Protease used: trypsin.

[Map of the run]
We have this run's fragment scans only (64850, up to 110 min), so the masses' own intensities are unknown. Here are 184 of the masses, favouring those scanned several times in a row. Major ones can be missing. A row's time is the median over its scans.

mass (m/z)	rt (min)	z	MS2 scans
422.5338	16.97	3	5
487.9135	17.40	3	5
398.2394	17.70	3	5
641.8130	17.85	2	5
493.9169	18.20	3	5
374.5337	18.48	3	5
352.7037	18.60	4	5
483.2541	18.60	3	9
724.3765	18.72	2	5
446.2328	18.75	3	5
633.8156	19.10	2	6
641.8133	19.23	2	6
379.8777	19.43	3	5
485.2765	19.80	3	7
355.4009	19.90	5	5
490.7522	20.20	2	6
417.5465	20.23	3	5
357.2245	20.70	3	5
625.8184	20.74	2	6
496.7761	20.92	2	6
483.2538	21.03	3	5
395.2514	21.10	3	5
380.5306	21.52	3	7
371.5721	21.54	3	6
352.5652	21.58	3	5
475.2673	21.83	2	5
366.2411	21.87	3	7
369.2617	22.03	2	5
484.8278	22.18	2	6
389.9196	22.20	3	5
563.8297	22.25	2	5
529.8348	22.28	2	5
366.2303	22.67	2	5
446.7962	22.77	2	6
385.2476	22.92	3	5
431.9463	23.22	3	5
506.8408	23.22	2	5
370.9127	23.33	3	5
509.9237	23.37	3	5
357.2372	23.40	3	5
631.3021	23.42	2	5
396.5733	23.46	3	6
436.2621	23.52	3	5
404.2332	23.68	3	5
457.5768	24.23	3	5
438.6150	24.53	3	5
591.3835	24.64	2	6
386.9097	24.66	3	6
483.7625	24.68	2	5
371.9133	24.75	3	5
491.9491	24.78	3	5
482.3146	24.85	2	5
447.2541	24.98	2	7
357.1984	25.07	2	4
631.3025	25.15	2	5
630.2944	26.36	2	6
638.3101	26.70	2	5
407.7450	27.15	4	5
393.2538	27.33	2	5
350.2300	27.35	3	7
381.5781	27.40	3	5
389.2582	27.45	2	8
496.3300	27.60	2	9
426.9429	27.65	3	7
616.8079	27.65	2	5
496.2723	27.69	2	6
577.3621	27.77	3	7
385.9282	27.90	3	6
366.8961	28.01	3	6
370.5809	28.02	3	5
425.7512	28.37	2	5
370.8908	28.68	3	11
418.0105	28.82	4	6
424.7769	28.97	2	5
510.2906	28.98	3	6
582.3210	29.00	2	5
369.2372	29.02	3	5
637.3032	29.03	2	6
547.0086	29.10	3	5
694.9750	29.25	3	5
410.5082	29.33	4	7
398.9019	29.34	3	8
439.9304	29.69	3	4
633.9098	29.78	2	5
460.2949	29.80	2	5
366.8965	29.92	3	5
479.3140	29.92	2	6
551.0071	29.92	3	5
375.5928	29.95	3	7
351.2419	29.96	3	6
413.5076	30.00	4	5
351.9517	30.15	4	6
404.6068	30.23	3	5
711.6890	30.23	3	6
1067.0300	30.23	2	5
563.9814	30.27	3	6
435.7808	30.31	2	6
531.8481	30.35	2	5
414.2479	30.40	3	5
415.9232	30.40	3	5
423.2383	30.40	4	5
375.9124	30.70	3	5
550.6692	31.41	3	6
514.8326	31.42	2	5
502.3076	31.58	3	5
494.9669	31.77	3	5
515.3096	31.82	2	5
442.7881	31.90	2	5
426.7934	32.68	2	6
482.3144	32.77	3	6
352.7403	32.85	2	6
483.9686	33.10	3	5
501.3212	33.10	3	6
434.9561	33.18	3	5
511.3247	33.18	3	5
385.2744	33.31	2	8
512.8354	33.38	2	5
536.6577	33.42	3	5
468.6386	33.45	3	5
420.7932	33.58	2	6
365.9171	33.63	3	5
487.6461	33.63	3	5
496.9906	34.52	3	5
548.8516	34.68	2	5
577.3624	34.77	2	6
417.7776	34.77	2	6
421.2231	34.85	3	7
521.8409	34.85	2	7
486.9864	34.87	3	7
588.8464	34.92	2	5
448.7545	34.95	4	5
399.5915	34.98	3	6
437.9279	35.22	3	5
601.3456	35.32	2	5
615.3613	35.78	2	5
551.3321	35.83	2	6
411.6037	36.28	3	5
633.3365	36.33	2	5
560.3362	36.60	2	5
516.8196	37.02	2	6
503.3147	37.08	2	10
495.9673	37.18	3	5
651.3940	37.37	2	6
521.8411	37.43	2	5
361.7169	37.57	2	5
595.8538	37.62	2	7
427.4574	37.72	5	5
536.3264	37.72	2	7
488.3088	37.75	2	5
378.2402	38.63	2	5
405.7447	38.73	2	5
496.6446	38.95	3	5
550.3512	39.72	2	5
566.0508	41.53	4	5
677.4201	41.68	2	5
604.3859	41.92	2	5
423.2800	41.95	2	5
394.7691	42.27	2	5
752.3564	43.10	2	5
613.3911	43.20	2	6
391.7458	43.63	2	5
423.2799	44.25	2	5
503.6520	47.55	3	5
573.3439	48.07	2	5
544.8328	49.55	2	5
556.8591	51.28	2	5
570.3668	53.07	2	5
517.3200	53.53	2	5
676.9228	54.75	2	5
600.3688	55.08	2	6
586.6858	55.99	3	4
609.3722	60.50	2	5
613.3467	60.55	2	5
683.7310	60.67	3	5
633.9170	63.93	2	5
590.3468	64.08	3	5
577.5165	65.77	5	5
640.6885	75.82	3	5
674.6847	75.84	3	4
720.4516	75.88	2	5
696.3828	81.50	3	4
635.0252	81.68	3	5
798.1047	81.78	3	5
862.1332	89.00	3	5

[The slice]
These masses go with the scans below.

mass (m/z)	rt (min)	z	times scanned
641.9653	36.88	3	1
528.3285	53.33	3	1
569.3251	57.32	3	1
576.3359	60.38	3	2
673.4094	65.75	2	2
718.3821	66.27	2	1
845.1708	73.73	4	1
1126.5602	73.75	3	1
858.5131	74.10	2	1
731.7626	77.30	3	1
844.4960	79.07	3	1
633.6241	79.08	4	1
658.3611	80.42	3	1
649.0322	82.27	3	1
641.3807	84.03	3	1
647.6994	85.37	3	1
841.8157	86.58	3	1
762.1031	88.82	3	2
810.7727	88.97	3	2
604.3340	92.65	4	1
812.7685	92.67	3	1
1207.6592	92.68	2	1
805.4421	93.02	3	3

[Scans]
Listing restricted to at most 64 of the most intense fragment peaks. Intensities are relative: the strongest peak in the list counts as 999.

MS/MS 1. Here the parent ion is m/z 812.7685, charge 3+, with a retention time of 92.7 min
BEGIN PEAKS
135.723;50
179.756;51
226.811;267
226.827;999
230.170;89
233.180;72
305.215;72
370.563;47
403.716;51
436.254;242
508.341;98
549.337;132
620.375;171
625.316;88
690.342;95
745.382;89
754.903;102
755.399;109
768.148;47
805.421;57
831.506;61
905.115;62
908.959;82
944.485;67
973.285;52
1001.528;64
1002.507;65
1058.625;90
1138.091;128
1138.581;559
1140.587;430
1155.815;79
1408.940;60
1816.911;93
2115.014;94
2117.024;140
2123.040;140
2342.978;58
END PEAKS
Interpretation: [+304.2071]-MIAPILDEIADEYQGK[+304.2071] with a sodium ion in place of a proton (+21.982 Da); the site is not settled (40%)
Explained peaks: b1 436.254, b3 620.375, b2 549.337, y2 508.341, y13 1816.911, b7 1058.625, y8++ 625.316, y13++ 908.959, whole tag 305.215, y14++ 944.485

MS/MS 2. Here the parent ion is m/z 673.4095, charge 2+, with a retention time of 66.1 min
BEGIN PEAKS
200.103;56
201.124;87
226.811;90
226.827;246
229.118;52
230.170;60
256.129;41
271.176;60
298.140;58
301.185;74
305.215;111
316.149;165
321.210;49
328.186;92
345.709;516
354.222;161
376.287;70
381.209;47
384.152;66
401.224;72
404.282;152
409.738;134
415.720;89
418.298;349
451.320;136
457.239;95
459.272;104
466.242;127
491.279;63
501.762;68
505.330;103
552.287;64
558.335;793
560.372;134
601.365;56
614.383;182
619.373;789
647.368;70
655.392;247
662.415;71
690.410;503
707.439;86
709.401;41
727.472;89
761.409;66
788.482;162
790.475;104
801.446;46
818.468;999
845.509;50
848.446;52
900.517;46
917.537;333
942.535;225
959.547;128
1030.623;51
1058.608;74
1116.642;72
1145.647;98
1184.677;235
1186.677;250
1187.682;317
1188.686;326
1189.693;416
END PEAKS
Interpretation: [+304.2071]-VGVLDGNVIR (99%)
Explained peaks: y5 558.335, y9 942.535, b5 788.482, b1 404.282, b3 560.372, b7 959.547, whole tag 305.215, b8 1058.608, a1 376.287, y2-NH3 271.176, a8 1030.623, b6 845.509

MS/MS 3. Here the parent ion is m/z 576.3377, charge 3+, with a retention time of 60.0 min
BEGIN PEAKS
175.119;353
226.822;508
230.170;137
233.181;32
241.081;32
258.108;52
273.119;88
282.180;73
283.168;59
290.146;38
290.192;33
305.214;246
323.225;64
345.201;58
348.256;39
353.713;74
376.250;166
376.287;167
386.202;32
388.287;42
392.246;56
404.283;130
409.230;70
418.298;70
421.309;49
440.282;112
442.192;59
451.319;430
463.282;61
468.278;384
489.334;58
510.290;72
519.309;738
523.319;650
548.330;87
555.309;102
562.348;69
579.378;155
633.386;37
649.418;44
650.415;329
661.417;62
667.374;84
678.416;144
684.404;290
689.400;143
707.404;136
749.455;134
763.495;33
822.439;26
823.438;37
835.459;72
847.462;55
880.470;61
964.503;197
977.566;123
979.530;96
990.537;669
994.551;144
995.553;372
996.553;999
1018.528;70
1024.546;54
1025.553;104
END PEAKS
Interpretation: [+304.2071]-AFPSQEIAQK[+304.2071] (99%)
Explained peaks: b2 523.319, y1 451.319, y3 650.415, whole tag 305.214, b6 964.503, b1 376.250, y2 579.378, b4 707.404, y9-H2O++ 667.374, b5 835.459, y2-NH3 562.348, int(PSQE) 442.192, a1 348.256, y3-NH3 633.386, y4 763.495, y2++ 290.192

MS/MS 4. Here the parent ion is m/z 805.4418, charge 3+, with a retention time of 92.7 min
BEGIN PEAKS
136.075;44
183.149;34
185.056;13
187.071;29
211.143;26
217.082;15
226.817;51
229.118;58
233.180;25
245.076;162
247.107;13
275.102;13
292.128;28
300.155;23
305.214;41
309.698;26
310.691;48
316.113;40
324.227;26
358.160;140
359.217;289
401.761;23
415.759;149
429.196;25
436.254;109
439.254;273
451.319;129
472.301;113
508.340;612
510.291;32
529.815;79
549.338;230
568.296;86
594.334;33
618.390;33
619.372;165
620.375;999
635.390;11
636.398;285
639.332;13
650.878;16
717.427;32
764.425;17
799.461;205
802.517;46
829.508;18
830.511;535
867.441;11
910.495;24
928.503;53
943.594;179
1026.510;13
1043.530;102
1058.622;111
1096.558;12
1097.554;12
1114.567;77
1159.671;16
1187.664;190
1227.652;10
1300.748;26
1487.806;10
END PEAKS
Interpretation: [+304.2071]-MIAPILDEIADEYQGK[+304.2071] (99%)
Explained peaks: b3 620.375, y2 508.340, b5 830.511, y3 636.398, int(PILD) 439.254, b2 549.338, y4 799.461, b8 1187.664, b6 943.594, y3-NH3 619.372, int(DE) 245.076, int(LDE) 358.160, y1 451.319, b7 1058.622, b1 436.254, y6 1043.530, int(PILDE) 568.296, y7 1114.567, int(LD) 229.118, y5 928.503, a5 802.517, imm. Y 136.075, whole tag 305.214, int(ADE) 316.113, int(PI-CO) 183.149, y3-H2O 618.390, b4 717.427, int(AD) 187.071, int(YQ) 292.128, int(PI) 211.143, int(PIL) 324.227, b9 1300.748, int(DEIA) 429.196, y5-H2O 910.495, int(IAD) 300.155, a8 1159.671, int(DE-CO) 217.082, y6-NH3 1026.510, y7-H2O isotope 1097.554, y7-H2O 1096.558, y8 1227.652

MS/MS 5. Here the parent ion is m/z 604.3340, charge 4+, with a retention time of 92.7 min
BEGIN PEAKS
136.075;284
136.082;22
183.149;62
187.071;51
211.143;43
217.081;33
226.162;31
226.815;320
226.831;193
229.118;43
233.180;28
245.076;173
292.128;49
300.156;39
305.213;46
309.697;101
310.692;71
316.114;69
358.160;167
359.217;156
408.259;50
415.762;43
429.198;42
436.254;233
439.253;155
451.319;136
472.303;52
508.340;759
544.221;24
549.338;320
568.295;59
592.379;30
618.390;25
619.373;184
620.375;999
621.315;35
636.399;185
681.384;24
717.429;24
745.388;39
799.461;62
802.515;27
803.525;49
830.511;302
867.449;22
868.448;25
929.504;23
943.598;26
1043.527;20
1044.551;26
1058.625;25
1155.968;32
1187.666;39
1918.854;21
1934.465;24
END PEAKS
The same neutral mass as scan 4, at another charge and at about the same time. Recurring here: scan 4's b6, b7, b8, y1, y2, y3, y4 and y6.
Interpretation: [+304.2071]-MIAPILDEIADEYQGK[+304.2071] (99%)
Explained peaks: b3 620.375, y2 508.340, b2 549.338, b5 830.511, imm. Y 136.075, b1 436.254, y3 636.399, y3-NH3 619.373, int(DE) 245.076, int(LDE) 358.160, int(PILD) 439.253, y1 451.319, int(ADE) 316.114, y4 799.461, int(PI-CO) 183.149, int(PILDE) 568.295, int(AD) 187.071, a1 408.259, int(YQ) 292.128, whole tag 305.213, int(LD) 229.118, int(PI) 211.143, int(DEIA) 429.198, int(IAD) 300.156, b8 1187.666, int(DE-CO) 217.081, y1++ 226.162, a3 592.379, a5 802.515, b6 943.598, y3-H2O 618.390, b7 1058.625, b4 717.429, int(PILDEI) 681.384, y6 1043.527

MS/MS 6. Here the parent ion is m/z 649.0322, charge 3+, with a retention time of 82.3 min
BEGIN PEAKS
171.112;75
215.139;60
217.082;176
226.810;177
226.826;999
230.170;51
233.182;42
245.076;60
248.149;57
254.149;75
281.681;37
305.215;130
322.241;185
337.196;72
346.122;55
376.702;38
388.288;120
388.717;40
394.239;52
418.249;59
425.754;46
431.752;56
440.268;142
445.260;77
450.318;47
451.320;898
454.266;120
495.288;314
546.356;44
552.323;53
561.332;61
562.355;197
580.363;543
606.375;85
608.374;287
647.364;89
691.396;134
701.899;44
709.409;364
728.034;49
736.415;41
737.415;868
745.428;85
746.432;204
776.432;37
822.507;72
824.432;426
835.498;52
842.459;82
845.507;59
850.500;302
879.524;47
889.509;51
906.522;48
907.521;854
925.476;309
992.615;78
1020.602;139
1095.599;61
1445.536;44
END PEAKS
Interpretation: [+304.2071]-W[+3.9949]LELGLTDEEK[+304.2071] (90%)
Explained peaks: y1 451.320, b3 737.415, b5 907.521, y2 580.363, y4 824.432, y3 709.409, b1 495.288, y5 925.476, b4 850.500, b2 608.374, y2-H2O 562.355, int(TD) 217.082, b6 1020.602, y3-H2O 691.396, whole tag 305.215, a6 992.615, int(LG) 171.112, a4 822.507, int(DE) 245.076, int(LT) 215.139, int(TDE) 346.122, b5-H2O 889.509, a5 879.524, y2-H2O++ 281.681

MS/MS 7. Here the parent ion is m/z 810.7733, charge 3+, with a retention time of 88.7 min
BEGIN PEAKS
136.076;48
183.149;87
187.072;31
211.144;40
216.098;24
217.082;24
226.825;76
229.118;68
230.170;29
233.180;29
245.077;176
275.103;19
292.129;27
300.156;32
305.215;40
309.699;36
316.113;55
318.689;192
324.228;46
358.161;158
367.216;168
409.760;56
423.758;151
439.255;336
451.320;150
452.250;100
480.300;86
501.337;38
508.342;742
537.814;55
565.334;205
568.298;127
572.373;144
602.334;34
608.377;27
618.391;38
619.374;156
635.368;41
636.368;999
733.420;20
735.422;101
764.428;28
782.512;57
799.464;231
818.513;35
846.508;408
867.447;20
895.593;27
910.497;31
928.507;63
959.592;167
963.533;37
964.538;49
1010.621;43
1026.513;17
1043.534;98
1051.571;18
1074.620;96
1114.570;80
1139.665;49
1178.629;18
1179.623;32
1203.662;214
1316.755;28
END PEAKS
Relative to scan 5, the neutral mass is about 15.99 Da heavier. Shared peaks include that scan's y1, y2, y4 and y6. Shifted by that mass: that scan's b1 to 452.250, b2 to 565.334, b3 to 636.368, b4 to 733.420, b5 to 846.508.
Interpretation: [+304.2071]-M[+15.9949]IAPILDEIADEYQGK[+304.2071] (99%)
Explained peaks: b3 636.368, y2 508.342, b5 846.508, int(PILD) 439.255, y4 799.464, b8 1203.662, b2 565.334, int(DE) 245.077, b6 959.592, int(LDE) 358.161, y3-NH3 619.374, y1 451.320, b3-CH4SO 572.373, int(PILDE) 568.298, b1 452.250, y6 1043.534, b7 1074.620, int(PI-CO) 183.149, y7 1114.570, int(LD) 229.118, y5 928.507, b5-CH4SO 782.512, int(ADE) 316.113, b8-CH4SO 1139.665, imm. Y 136.076, int(PIL) 324.228, b7-CH4SO 1010.621, int(PI) 211.144, whole tag 305.215, y3-H2O 618.391, b2-CH4SO 501.337, a5 818.513, int(IAD) 300.156, y5-H2O 910.497, int(AD) 187.072, b9 1316.755, b6-CH4SO 895.593, a3 608.377, int(YQ) 292.129, int(DE-CO) 217.082, b4 733.420, y6-NH3 1026.513

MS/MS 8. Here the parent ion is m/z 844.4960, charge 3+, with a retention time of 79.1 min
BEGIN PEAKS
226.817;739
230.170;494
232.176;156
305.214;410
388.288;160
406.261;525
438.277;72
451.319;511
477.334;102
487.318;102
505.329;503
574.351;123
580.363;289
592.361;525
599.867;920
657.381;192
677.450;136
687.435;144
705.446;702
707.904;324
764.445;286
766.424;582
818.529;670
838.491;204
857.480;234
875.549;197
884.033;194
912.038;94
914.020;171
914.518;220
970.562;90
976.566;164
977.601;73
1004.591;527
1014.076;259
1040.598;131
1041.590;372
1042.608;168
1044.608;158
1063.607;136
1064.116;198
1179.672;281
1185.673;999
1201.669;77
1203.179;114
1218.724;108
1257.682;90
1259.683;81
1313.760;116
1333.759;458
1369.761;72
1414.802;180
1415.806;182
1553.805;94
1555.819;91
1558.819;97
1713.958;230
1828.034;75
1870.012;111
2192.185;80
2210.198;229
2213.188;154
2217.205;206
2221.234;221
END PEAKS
Interpretation: [+304.2071]-TVSLLGEITDK[+304.2071]GEEK[+304.2071] (99%)
Explained peaks: y5++ 599.867, b4 705.446, b5 818.529, y4 766.424, b7 1004.591, b3 592.361, b1 406.261, y1 451.319, b2 505.329, b10 1333.759, whole tag 305.214, y7++ 707.904, y2 580.363, y8++ 764.445, y13++ 1014.076, y10++ 857.480, y10 1713.958, y11++ isotope 914.518, p-H2O+++ 838.491, y14++ isotope 1064.116, b6 875.549, y6++ 657.381, y7 isotope 1415.806, y7 1414.802, y11++ 914.020, b13++ 976.566, b4-H2O 687.435, a4 677.450, y14++ 1063.607, b3-H2O 574.351, y6 1313.760, b9 1218.724, b2-H2O 487.318, a2 477.334, b12++ 912.038, y12++ 970.562

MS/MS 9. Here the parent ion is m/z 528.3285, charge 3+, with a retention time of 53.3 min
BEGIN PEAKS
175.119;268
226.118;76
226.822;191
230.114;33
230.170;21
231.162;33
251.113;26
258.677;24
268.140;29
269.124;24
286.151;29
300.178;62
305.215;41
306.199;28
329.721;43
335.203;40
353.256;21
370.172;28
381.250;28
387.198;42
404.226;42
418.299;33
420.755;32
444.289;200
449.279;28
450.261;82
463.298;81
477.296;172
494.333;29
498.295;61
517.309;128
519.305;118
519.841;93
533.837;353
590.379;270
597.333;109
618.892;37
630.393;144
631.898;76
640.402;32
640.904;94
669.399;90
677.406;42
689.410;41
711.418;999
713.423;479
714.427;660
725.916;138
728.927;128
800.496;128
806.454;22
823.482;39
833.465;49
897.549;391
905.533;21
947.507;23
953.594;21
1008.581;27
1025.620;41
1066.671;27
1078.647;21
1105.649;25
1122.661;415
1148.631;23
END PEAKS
Interpretation: [+304.2071]-RPQPGLLLTQR (99%)
Explained peaks: y10 1122.661, y8 897.549, b7++ 533.837, b8++ 590.379, y1 175.119, b6++ 477.296, y5 630.393, y7 800.496, y4 517.309, b9++ 640.904, b3-NH3 669.399, b9-H2O++ 631.898, int(PQ) 226.118, y3 404.226, y3-NH3 387.198, whole tag 305.215, y9 1025.620, b3-NH3++ 335.203, b5-NH3 823.482, b1++ 231.162, int(TQ) 230.114, b5++ 420.755, int(PGLLL) 494.333, y2-NH3 286.151, y8++ 449.279, int(PGLL) 381.250, y9-NH3 1008.581, b7 1066.671, b6 953.594

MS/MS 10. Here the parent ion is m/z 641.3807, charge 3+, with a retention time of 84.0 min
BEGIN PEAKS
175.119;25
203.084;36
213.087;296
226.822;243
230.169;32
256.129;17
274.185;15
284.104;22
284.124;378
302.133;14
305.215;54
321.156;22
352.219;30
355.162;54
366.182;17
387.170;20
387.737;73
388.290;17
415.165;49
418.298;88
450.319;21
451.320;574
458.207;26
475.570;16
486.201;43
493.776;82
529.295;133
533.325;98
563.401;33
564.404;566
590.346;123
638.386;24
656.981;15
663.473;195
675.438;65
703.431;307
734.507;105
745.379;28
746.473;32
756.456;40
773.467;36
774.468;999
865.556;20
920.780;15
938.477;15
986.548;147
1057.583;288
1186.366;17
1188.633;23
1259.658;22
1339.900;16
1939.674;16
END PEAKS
Interpretation: [+304.2071]-IN[+0.9840]GIAPDAMAVLK[+304.2071] (99%)
Explained peaks: b5 774.468, y1 451.320, y2 564.404, int(APD) 284.124, b4 703.431, int(PD) 213.087, b8 1057.583, y3 663.473, b7 986.548, b3 590.346, y4 734.507, b2 533.325, b1 418.298, a4 675.438, whole tag 305.215, int(APDA) 355.162, int(PDAM) 415.165, int(PDAMA) 486.201, b5-H2O 756.456, int(AM) 203.084, a5 746.473, b9 1188.633, b10 1259.658, y5 865.556

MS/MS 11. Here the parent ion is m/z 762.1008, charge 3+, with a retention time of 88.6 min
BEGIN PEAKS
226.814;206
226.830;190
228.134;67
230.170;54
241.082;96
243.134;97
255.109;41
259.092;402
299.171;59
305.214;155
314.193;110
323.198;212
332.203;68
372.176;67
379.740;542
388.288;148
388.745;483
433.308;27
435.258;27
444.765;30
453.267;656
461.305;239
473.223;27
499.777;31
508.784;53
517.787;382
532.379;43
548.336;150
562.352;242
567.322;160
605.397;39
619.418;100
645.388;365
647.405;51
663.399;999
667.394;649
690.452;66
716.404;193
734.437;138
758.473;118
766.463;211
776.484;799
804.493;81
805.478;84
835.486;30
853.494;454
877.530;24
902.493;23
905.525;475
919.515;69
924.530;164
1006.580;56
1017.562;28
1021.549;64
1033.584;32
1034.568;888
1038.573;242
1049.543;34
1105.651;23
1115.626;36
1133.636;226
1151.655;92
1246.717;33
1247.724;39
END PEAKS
Interpretation: [+304.2071]-GVTTIEEVLNASVK[+304.2071]DT (99%)
Explained peaks: b4 663.399, b7 1034.568, b5 776.484, y3 667.394, b6 905.525, y5 853.494, int(EE) 259.092, b4-H2O 645.388, b3 562.352, y7 1038.573, b2 461.305, b8 1133.636, y4 766.463, y6 924.530, y8-H2O++ 567.322, whole tag 305.214, int(K[+304.2071]D) 548.336, int(SVK[+304.2071]D) 734.437, b5-H2O 758.473, int(IE) 243.134, int(EE-H2O) 241.082, y8 1151.655, int(LN) 228.134, int(IEE) 372.176, y7-NH3 1021.549, int(LNA) 299.171, a7 1006.580, int(VK[+304.2071]D) 647.405, int(VK[+304.2071]) 532.379, b9 isotope 1247.724, b8-H2O 1115.626, b9 1246.717, y5-H2O 835.486, a2 433.308, int(TIEE) 473.223, a6 877.530

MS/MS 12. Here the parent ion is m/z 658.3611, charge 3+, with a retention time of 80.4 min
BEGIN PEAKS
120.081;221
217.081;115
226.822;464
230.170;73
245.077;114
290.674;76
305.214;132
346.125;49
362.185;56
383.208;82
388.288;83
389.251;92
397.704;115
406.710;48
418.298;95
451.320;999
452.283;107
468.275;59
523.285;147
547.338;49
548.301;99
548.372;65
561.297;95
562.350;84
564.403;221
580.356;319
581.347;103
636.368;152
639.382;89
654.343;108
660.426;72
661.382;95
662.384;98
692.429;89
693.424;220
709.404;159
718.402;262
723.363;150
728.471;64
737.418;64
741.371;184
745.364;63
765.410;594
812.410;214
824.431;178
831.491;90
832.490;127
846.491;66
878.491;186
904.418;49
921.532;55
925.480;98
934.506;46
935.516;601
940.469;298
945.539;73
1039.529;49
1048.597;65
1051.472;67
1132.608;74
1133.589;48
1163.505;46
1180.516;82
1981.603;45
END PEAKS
Relative to scan 6, the neutral mass is about 27.99 Da heavier. Shared peaks include scan 6's y1, y3, y4 and y5. Moved by the same mass: scan 6's b1 to 523.285, b2 to 636.368, b3 to 765.410, b4 to 878.491, b5 to 935.516.
Interpretation: [+304.2071]-W[+31.9898]LELGLTDEEK[+304.2071] (90%)
Explained peaks: y1 451.320, b5 935.516, b3 765.410, b4 878.491, y4 824.431, y3 709.404, b2 636.368, b1 523.285, whole tag 305.214, int(TD) 217.081, int(DE) 245.077, y7++ 548.301, y5 925.480, y2-H2O 562.350, b6 1048.597, a3 737.418, int(TDE) 346.125

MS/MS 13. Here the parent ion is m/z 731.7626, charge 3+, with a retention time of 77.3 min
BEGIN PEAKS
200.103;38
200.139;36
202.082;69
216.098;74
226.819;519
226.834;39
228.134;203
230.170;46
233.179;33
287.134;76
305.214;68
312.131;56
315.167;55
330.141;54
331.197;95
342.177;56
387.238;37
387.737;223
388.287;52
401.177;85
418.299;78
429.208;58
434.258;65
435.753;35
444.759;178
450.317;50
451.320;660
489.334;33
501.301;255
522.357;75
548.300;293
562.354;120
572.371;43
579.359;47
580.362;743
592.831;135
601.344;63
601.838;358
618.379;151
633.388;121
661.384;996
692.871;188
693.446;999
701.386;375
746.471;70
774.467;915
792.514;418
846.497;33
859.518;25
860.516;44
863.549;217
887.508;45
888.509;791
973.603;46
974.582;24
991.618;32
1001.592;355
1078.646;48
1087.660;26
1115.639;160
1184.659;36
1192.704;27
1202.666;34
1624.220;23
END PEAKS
Interpretation: [+304.2071]-ENLINLNSQAVLEK[+304.2071] (99%)
Explained peaks: y3 693.446, b3 661.384, b4 774.467, b5 888.509, y2 580.362, y1 451.320, y4 792.514, b6 1001.592, b2 548.300, y5 863.549, int(NL) 228.134, b7 1115.639, a3 633.388, y2-H2O 562.354, int(NSQA) 401.177, int(SQA) 287.134, int(SQ) 216.098, a4 746.471, int(NS) 202.082, whole tag 305.214, b1 434.258, int(NLNS) 429.208, int(NSQ-H2O) 312.131, int(NLN) 342.177, int(LNS) 315.167, int(NSQ) 330.141, y7 1078.646, y6-H2O 973.603, a5 860.516, int(QA) 200.103, b8-H2O 1184.659, int(NL-CO) 200.139, b8 1202.666, y6 991.618, y6-NH3 974.582

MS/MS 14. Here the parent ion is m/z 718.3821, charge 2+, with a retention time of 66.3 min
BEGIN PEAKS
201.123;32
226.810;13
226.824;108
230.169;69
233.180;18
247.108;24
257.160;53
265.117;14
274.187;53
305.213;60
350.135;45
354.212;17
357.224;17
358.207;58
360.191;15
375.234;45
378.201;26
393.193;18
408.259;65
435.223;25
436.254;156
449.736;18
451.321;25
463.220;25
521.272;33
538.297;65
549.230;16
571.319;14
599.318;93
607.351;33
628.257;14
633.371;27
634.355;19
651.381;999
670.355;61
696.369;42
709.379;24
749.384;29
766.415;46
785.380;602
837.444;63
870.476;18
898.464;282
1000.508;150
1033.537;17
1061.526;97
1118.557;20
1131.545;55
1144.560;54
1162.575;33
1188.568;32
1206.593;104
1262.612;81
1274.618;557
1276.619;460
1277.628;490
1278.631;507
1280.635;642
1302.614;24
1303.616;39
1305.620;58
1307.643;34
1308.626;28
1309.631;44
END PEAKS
Interpretation: [+304.2071]-MYADIYTVR (99%)
Explained peaks: y5 651.381, b4 785.380, b5 898.464, b1 436.254, y8 1000.508, b6 1061.526, b2 599.318, y4 538.297, a1 408.259, y7 837.444, b3 670.355, whole tag 305.213, y3-NH3 358.207, b7-H2O 1144.560, y2-NH3 257.160, y2 274.187, y6 766.415, y3 375.234, int(YAD) 350.135, y4-NH3 521.272, b7 1162.575, int(TV) 201.123, y6-NH3 749.384, y5-H2O 633.371, int(IYT) 378.201, int(YADI) 463.220, int(YT-H2O) 247.108, p-H2O++ 709.379, y5-NH3 634.355, y3-H2O 357.224, a6 1033.537, int(IYT-H2O) 360.191, a2 571.319, int(YT) 265.117

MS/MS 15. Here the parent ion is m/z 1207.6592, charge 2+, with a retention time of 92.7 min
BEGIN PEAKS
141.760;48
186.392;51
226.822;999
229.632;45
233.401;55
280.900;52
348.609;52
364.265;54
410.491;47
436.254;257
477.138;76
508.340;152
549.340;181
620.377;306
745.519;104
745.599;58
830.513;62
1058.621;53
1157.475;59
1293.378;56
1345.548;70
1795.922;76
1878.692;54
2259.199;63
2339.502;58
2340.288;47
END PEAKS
Same neutral mass as scan 4, in a different charge state and at about the same time. The peaks in common include scan 4's b1, b2, b3, b5, b7 and y2.
Interpretation: [+304.2071]-MIAPILDEIADEYQGK[+304.2071] (90%)
Explained peaks: b3 620.377, b1 436.254, b2 549.340, y2 508.340, b5 830.513, b7 1058.621

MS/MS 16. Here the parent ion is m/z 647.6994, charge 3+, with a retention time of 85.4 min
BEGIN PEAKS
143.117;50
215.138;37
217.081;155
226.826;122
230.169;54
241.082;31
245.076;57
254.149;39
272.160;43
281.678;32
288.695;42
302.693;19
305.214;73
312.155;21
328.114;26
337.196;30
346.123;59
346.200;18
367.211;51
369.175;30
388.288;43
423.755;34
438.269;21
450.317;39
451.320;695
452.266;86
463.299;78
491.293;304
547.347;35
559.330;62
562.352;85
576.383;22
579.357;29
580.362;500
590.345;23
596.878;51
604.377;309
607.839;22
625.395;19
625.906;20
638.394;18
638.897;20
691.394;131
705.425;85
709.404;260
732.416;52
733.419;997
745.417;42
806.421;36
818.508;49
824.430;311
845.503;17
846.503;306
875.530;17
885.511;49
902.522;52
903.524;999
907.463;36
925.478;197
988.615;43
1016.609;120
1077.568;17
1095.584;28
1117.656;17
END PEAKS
Compared with scan 6, the neutral mass is about 4.00 Da lighter. The peaks in common include scan 6's y1, y2, y3, y4 and y5. Moved by the same mass: that scan's b1 to 491.293, b2 to 604.377, b3 to 733.419, b4 to 846.503, b5 to 903.524.
Interpretation: [+304.2071]-WLELGLTDEEK[+304.2071] (99%)
Explained peaks: b5 903.524, b3 733.419, y1 451.320, y2 580.362, y4 824.430, b2 604.377, b4 846.503, b1 491.293, y3 709.404, y5 925.478, int(TD) 217.081, y3-H2O 691.394, b6 1016.609, y2-H2O 562.352, a3 705.425, a1 463.299, whole tag 305.214, int(TDE) 346.123, int(DE) 245.076, a4 818.508, b5-H2O 885.511, a6 988.615, int(GLT) 272.160, int(GLT-H2O) 254.149, int(LT) 215.138, y5-H2O 907.463, y4-H2O 806.421, y2-H2O++ 281.678, y7 1095.584, int(TDE-H2O) 328.114, a2 576.383, y3-H2O++ 346.200, y7-H2O 1077.568, b7 1117.656, a5 875.530

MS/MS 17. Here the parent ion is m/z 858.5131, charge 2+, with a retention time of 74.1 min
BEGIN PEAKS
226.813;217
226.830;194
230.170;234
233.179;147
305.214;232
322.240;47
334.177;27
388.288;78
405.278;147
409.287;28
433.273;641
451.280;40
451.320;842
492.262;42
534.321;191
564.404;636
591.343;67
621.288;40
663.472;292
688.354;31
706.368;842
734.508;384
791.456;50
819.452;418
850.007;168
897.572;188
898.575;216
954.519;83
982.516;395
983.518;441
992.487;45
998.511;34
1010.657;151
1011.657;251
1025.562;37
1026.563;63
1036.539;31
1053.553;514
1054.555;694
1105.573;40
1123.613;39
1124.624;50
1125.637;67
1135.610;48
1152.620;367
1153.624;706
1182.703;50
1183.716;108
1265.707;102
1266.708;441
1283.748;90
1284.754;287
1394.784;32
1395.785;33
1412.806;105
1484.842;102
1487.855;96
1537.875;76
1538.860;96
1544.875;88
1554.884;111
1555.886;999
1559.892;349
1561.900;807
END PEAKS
Interpretation: [+304.2071]-QTGDLYAVLK[+304.2071] (99%)
Explained peaks: y1 451.320, b4 706.368, b1 433.273, y2 564.404, b7 1053.553, b6 isotope 983.518, b5 819.452, b6 982.516, y4 734.508, b8 1152.620, y3 663.472, whole tag 305.214, b2 534.321, y5 897.572, p-NH3++ 850.007, y6 1010.657, a1 405.278, b9 1265.707, y9 1283.748, a6 954.519, b3 591.343, a8 isotope 1125.637, a5 791.456, a8 1124.624, y8 1182.703, a7 1025.562, b4-H2O 688.354, int(YAV) 334.177

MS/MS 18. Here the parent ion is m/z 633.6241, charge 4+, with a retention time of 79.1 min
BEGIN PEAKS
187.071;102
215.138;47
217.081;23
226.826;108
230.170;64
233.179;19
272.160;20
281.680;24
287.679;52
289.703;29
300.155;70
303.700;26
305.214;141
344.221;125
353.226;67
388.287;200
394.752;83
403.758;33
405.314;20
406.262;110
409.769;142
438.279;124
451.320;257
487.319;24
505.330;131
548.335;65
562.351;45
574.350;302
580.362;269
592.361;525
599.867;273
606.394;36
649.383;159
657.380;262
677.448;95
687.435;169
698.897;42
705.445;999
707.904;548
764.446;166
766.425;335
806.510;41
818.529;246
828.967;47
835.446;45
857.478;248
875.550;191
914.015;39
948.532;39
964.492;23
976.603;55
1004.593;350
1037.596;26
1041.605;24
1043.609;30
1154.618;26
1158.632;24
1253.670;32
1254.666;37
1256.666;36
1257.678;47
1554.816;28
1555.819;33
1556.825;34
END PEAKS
The same neutral mass as scan 8, at another charge and at about the same time. Recurring here: scan 8's y2, y4, y5++, y6++, y7++, y8++, y10++ and y11++.
Interpretation: [+304.2071]-TVSLLGEITDK[+304.2071]GEEK[+304.2071] (99%)
Explained peaks: b4 705.445, y7++ 707.904, b3 592.361, b7 1004.593, y4 766.425, b3-H2O 574.350, y5++ 599.867, y2 580.362, y6++ 657.380, y1 451.320, y10++ 857.478, b5 818.529, b6 875.550, b4-H2O 687.435, y8++ 764.446, int(TDK[+304.2071]) 649.383, whole tag 305.214, b2 505.330, b1 406.262, int(GE) 187.071, a4 677.448, int(LGE) 300.155, int(DK[+304.2071]) 548.335, a7 976.603, y9++ 828.967, int(IT) 215.138, y2-H2O 562.351, y7-H2O++ 698.897, y11++ 914.015, y2-H2O++ 281.680, b2-H2O 487.319, int(TD) 217.081

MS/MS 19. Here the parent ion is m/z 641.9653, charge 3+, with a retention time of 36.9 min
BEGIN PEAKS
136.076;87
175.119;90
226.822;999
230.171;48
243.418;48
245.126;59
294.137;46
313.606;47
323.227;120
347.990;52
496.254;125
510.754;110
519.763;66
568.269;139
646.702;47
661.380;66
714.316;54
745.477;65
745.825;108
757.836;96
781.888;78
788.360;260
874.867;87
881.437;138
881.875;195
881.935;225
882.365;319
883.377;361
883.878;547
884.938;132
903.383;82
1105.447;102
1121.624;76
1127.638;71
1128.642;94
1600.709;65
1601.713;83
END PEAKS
Interpretation: [+304.2071]-ENNRSDDYESFSR picked at isotope +1 (99%)
Explained peaks: y6 788.360, b7++ 568.269, y4 496.254, b6++ 510.754, y9 1105.447, b10++ 757.836, y1 175.119, imm. Y 136.076, y7 903.383, y2-NH3 245.126, b9++ 714.316

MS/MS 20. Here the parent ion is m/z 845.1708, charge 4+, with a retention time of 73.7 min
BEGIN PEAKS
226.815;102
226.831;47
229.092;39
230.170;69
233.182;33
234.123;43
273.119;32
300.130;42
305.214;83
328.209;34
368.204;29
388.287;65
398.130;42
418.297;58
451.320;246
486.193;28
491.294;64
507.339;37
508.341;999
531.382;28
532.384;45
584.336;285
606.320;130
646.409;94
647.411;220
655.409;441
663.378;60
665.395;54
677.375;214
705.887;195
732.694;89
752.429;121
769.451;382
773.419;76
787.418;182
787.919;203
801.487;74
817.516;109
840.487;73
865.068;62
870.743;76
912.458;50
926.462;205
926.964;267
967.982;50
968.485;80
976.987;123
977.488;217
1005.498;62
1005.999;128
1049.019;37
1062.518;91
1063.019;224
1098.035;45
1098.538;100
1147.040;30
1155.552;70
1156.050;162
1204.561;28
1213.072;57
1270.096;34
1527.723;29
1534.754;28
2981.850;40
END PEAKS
Interpretation: [+304.2071]-WDEK[+304.2071]WGYDYTGNADNNANFGK[+304.2071] (99%)
Explained peaks: y2 508.341, y3 655.409, y4 769.451, b4++ 584.336, b9++ isotope 926.964, y1 451.320, b12++ isotope 1063.019, b10++ isotope 977.488, b5++ 677.375, b9++ 926.462, b7++ isotope 787.919, b6++ 705.887, b7++ 787.418, b14++ isotope 1156.050, b2 606.320, b11++ isotope 1005.999, b10++ 976.987, y4-NH3 752.429, b13++ isotope 1098.538, b12++ 1062.518, whole tag 305.214, b10-H2O++ isotope 968.485, y5 840.487, b14++ 1155.552, b1 491.294, b11++ 1005.498, b10-H2O++ 967.982, b13++ 1098.035, int(NNA) 300.130, int(NN) 229.092, y3++ 328.209, int(TGN) 273.119, b14-NH3++ 1147.040

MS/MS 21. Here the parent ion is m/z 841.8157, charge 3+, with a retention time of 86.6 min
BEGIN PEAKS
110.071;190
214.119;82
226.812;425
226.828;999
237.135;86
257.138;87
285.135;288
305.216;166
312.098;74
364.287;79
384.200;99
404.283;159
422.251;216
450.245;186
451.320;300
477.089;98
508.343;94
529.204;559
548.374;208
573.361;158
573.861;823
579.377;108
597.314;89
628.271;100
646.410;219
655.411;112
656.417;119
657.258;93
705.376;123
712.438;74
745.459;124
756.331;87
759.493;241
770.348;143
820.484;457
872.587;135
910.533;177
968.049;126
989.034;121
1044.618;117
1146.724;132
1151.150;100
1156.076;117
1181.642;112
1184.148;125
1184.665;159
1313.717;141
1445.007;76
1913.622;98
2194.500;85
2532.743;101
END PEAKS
Interpretation: [+304.2071]-VIEIIGDAM[+15.9949]DPLTDLK[+304.2071]R (90%)
Explained peaks: y7++ 573.861, p-CH4SO+++ 820.484, b4 759.493, b3 646.410, whole tag 305.216, b1 404.283, y7 1146.724, b7 1044.618

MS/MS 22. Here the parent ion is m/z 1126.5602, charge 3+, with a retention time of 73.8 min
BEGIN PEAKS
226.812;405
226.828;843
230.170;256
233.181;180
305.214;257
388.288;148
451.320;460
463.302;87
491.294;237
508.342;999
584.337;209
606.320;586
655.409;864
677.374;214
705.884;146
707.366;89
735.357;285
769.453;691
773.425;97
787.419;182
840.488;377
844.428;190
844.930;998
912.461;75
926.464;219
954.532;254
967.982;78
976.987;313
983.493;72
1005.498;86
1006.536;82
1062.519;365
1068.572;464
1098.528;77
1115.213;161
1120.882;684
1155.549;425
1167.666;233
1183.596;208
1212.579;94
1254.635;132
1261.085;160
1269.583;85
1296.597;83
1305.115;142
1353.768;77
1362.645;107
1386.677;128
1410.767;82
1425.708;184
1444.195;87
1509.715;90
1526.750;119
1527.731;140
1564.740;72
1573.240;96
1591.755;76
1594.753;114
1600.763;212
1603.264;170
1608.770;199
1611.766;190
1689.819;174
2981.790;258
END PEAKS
Same neutral mass as scan 20, at another charge and at about the same time. Recurring here: that scan's b11++, b12++, b14++, y1, y2, y3, y4 and y5.
Interpretation: [+304.2071]-WDEK[+304.2071]WGYDYTGNADNNANFGK[+304.2071] (99%)
Explained peaks: y2 508.342, b8++ 844.930, y3 655.409, y4 769.453, p-NH3+++ 1120.882, b2 606.320, y7 1068.572, y1 451.320, b14++ 1155.549, y5 840.488, b12++ 1062.519, b10++ 976.987, b3 735.357, whole tag 305.214, y6 954.532, b1 491.294, b4 1167.666, b9++ 926.464, b5++ 677.374, b4++ 584.337, y8 1183.596, y11 1425.708, b7++ 787.419, y13 1689.819, b16-NH3++ 1261.085, b6++ 705.884, b17++ 1305.115, y9 1254.635, y19++ 1386.677, y12 1526.750, b15++ 1212.579, y12-NH3 1509.715, a3 707.366, y20++ 1444.195, a1 463.302, b11++ 1005.498, b16++ 1269.583, b17-NH3++ 1296.597, b6 1410.767, b10-H2O++ 967.982

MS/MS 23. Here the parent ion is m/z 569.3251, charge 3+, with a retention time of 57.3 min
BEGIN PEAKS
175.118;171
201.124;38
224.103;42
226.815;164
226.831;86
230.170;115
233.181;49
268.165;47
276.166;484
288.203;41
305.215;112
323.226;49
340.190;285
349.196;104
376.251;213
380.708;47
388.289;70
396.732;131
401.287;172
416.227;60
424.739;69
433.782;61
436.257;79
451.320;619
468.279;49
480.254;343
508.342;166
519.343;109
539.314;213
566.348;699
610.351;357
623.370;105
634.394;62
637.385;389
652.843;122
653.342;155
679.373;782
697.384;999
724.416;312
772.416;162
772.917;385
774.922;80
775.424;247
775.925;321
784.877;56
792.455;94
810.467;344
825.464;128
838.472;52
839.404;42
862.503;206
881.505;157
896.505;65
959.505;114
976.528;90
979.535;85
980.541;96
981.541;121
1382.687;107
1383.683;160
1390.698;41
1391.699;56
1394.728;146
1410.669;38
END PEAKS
Interpretation: [+304.2071]-AYASLATSADK[+304.2071] (99%)
Explained peaks: b4 697.384, b4-H2O 679.373, y2 566.348, y1 451.320, y3 637.385, b3 610.351, b5 810.467, y4 724.416, b2 539.314, b1 376.251, b6 881.505, y5 825.464, whole tag 305.215, b5-H2O 792.455, y6 896.505, int(SL) 201.124

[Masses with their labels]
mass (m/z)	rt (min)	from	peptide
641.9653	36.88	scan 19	[+304.2071]-ENNRSDDYESFSR picked at isotope +1
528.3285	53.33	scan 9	[+304.2071]-RPQPGLLLTQR
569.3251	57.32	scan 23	[+304.2071]-AYASLATSADK[+304.2071]
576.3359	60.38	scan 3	[+304.2071]-AFPSQEIAQK[+304.2071]
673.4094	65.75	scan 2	[+304.2071]-VGVLDGNVIR
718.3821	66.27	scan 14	[+304.2071]-MYADIYTVR
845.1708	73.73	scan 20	[+304.2071]-WDEK[+304.2071]WGYDYTGNADNNANFGK[+304.2071]
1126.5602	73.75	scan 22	[+304.2071]-WDEK[+304.2071]WGYDYTGNADNNANFGK[+304.2071]
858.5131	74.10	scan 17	[+304.2071]-QTGDLYAVLK[+304.2071]
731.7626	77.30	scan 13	[+304.2071]-ENLINLNSQAVLEK[+304.2071]
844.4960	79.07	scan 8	[+304.2071]-TVSLLGEITDK[+304.2071]GEEK[+304.2071]
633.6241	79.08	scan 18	[+304.2071]-TVSLLGEITDK[+304.2071]GEEK[+304.2071]
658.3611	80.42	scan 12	[+304.2071]-W[+31.9898]LELGLTDEEK[+304.2071]
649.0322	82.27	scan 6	[+304.2071]-W[+3.9949]LELGLTDEEK[+304.2071]
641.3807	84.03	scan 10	[+304.2071]-IN[+0.9840]GIAPDAMAVLK[+304.2071]
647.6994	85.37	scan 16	[+304.2071]-WLELGLTDEEK[+304.2071]
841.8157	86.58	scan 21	[+304.2071]-VIEIIGDAM[+15.9949]DPLTDLK[+304.2071]R
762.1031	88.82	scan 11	[+304.2071]-GVTTIEEVLNASVK[+304.2071]DT
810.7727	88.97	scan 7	[+304.2071]-M[+15.9949]IAPILDEIADEYQGK[+304.2071]
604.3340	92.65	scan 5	[+304.2071]-MIAPILDEIADEYQGK[+304.2071]
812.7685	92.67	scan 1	[+304.2071]-MIAPILDEIADEYQGK[+304.2071] plus a sodium ion in place of a proton (+21.982 Da), site not determined (only a guess)
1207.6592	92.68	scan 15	[+304.2071]-MIAPILDEIADEYQGK[+304.2071]
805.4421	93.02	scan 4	[+304.2071]-MIAPILDEIADEYQGK[+304.2071]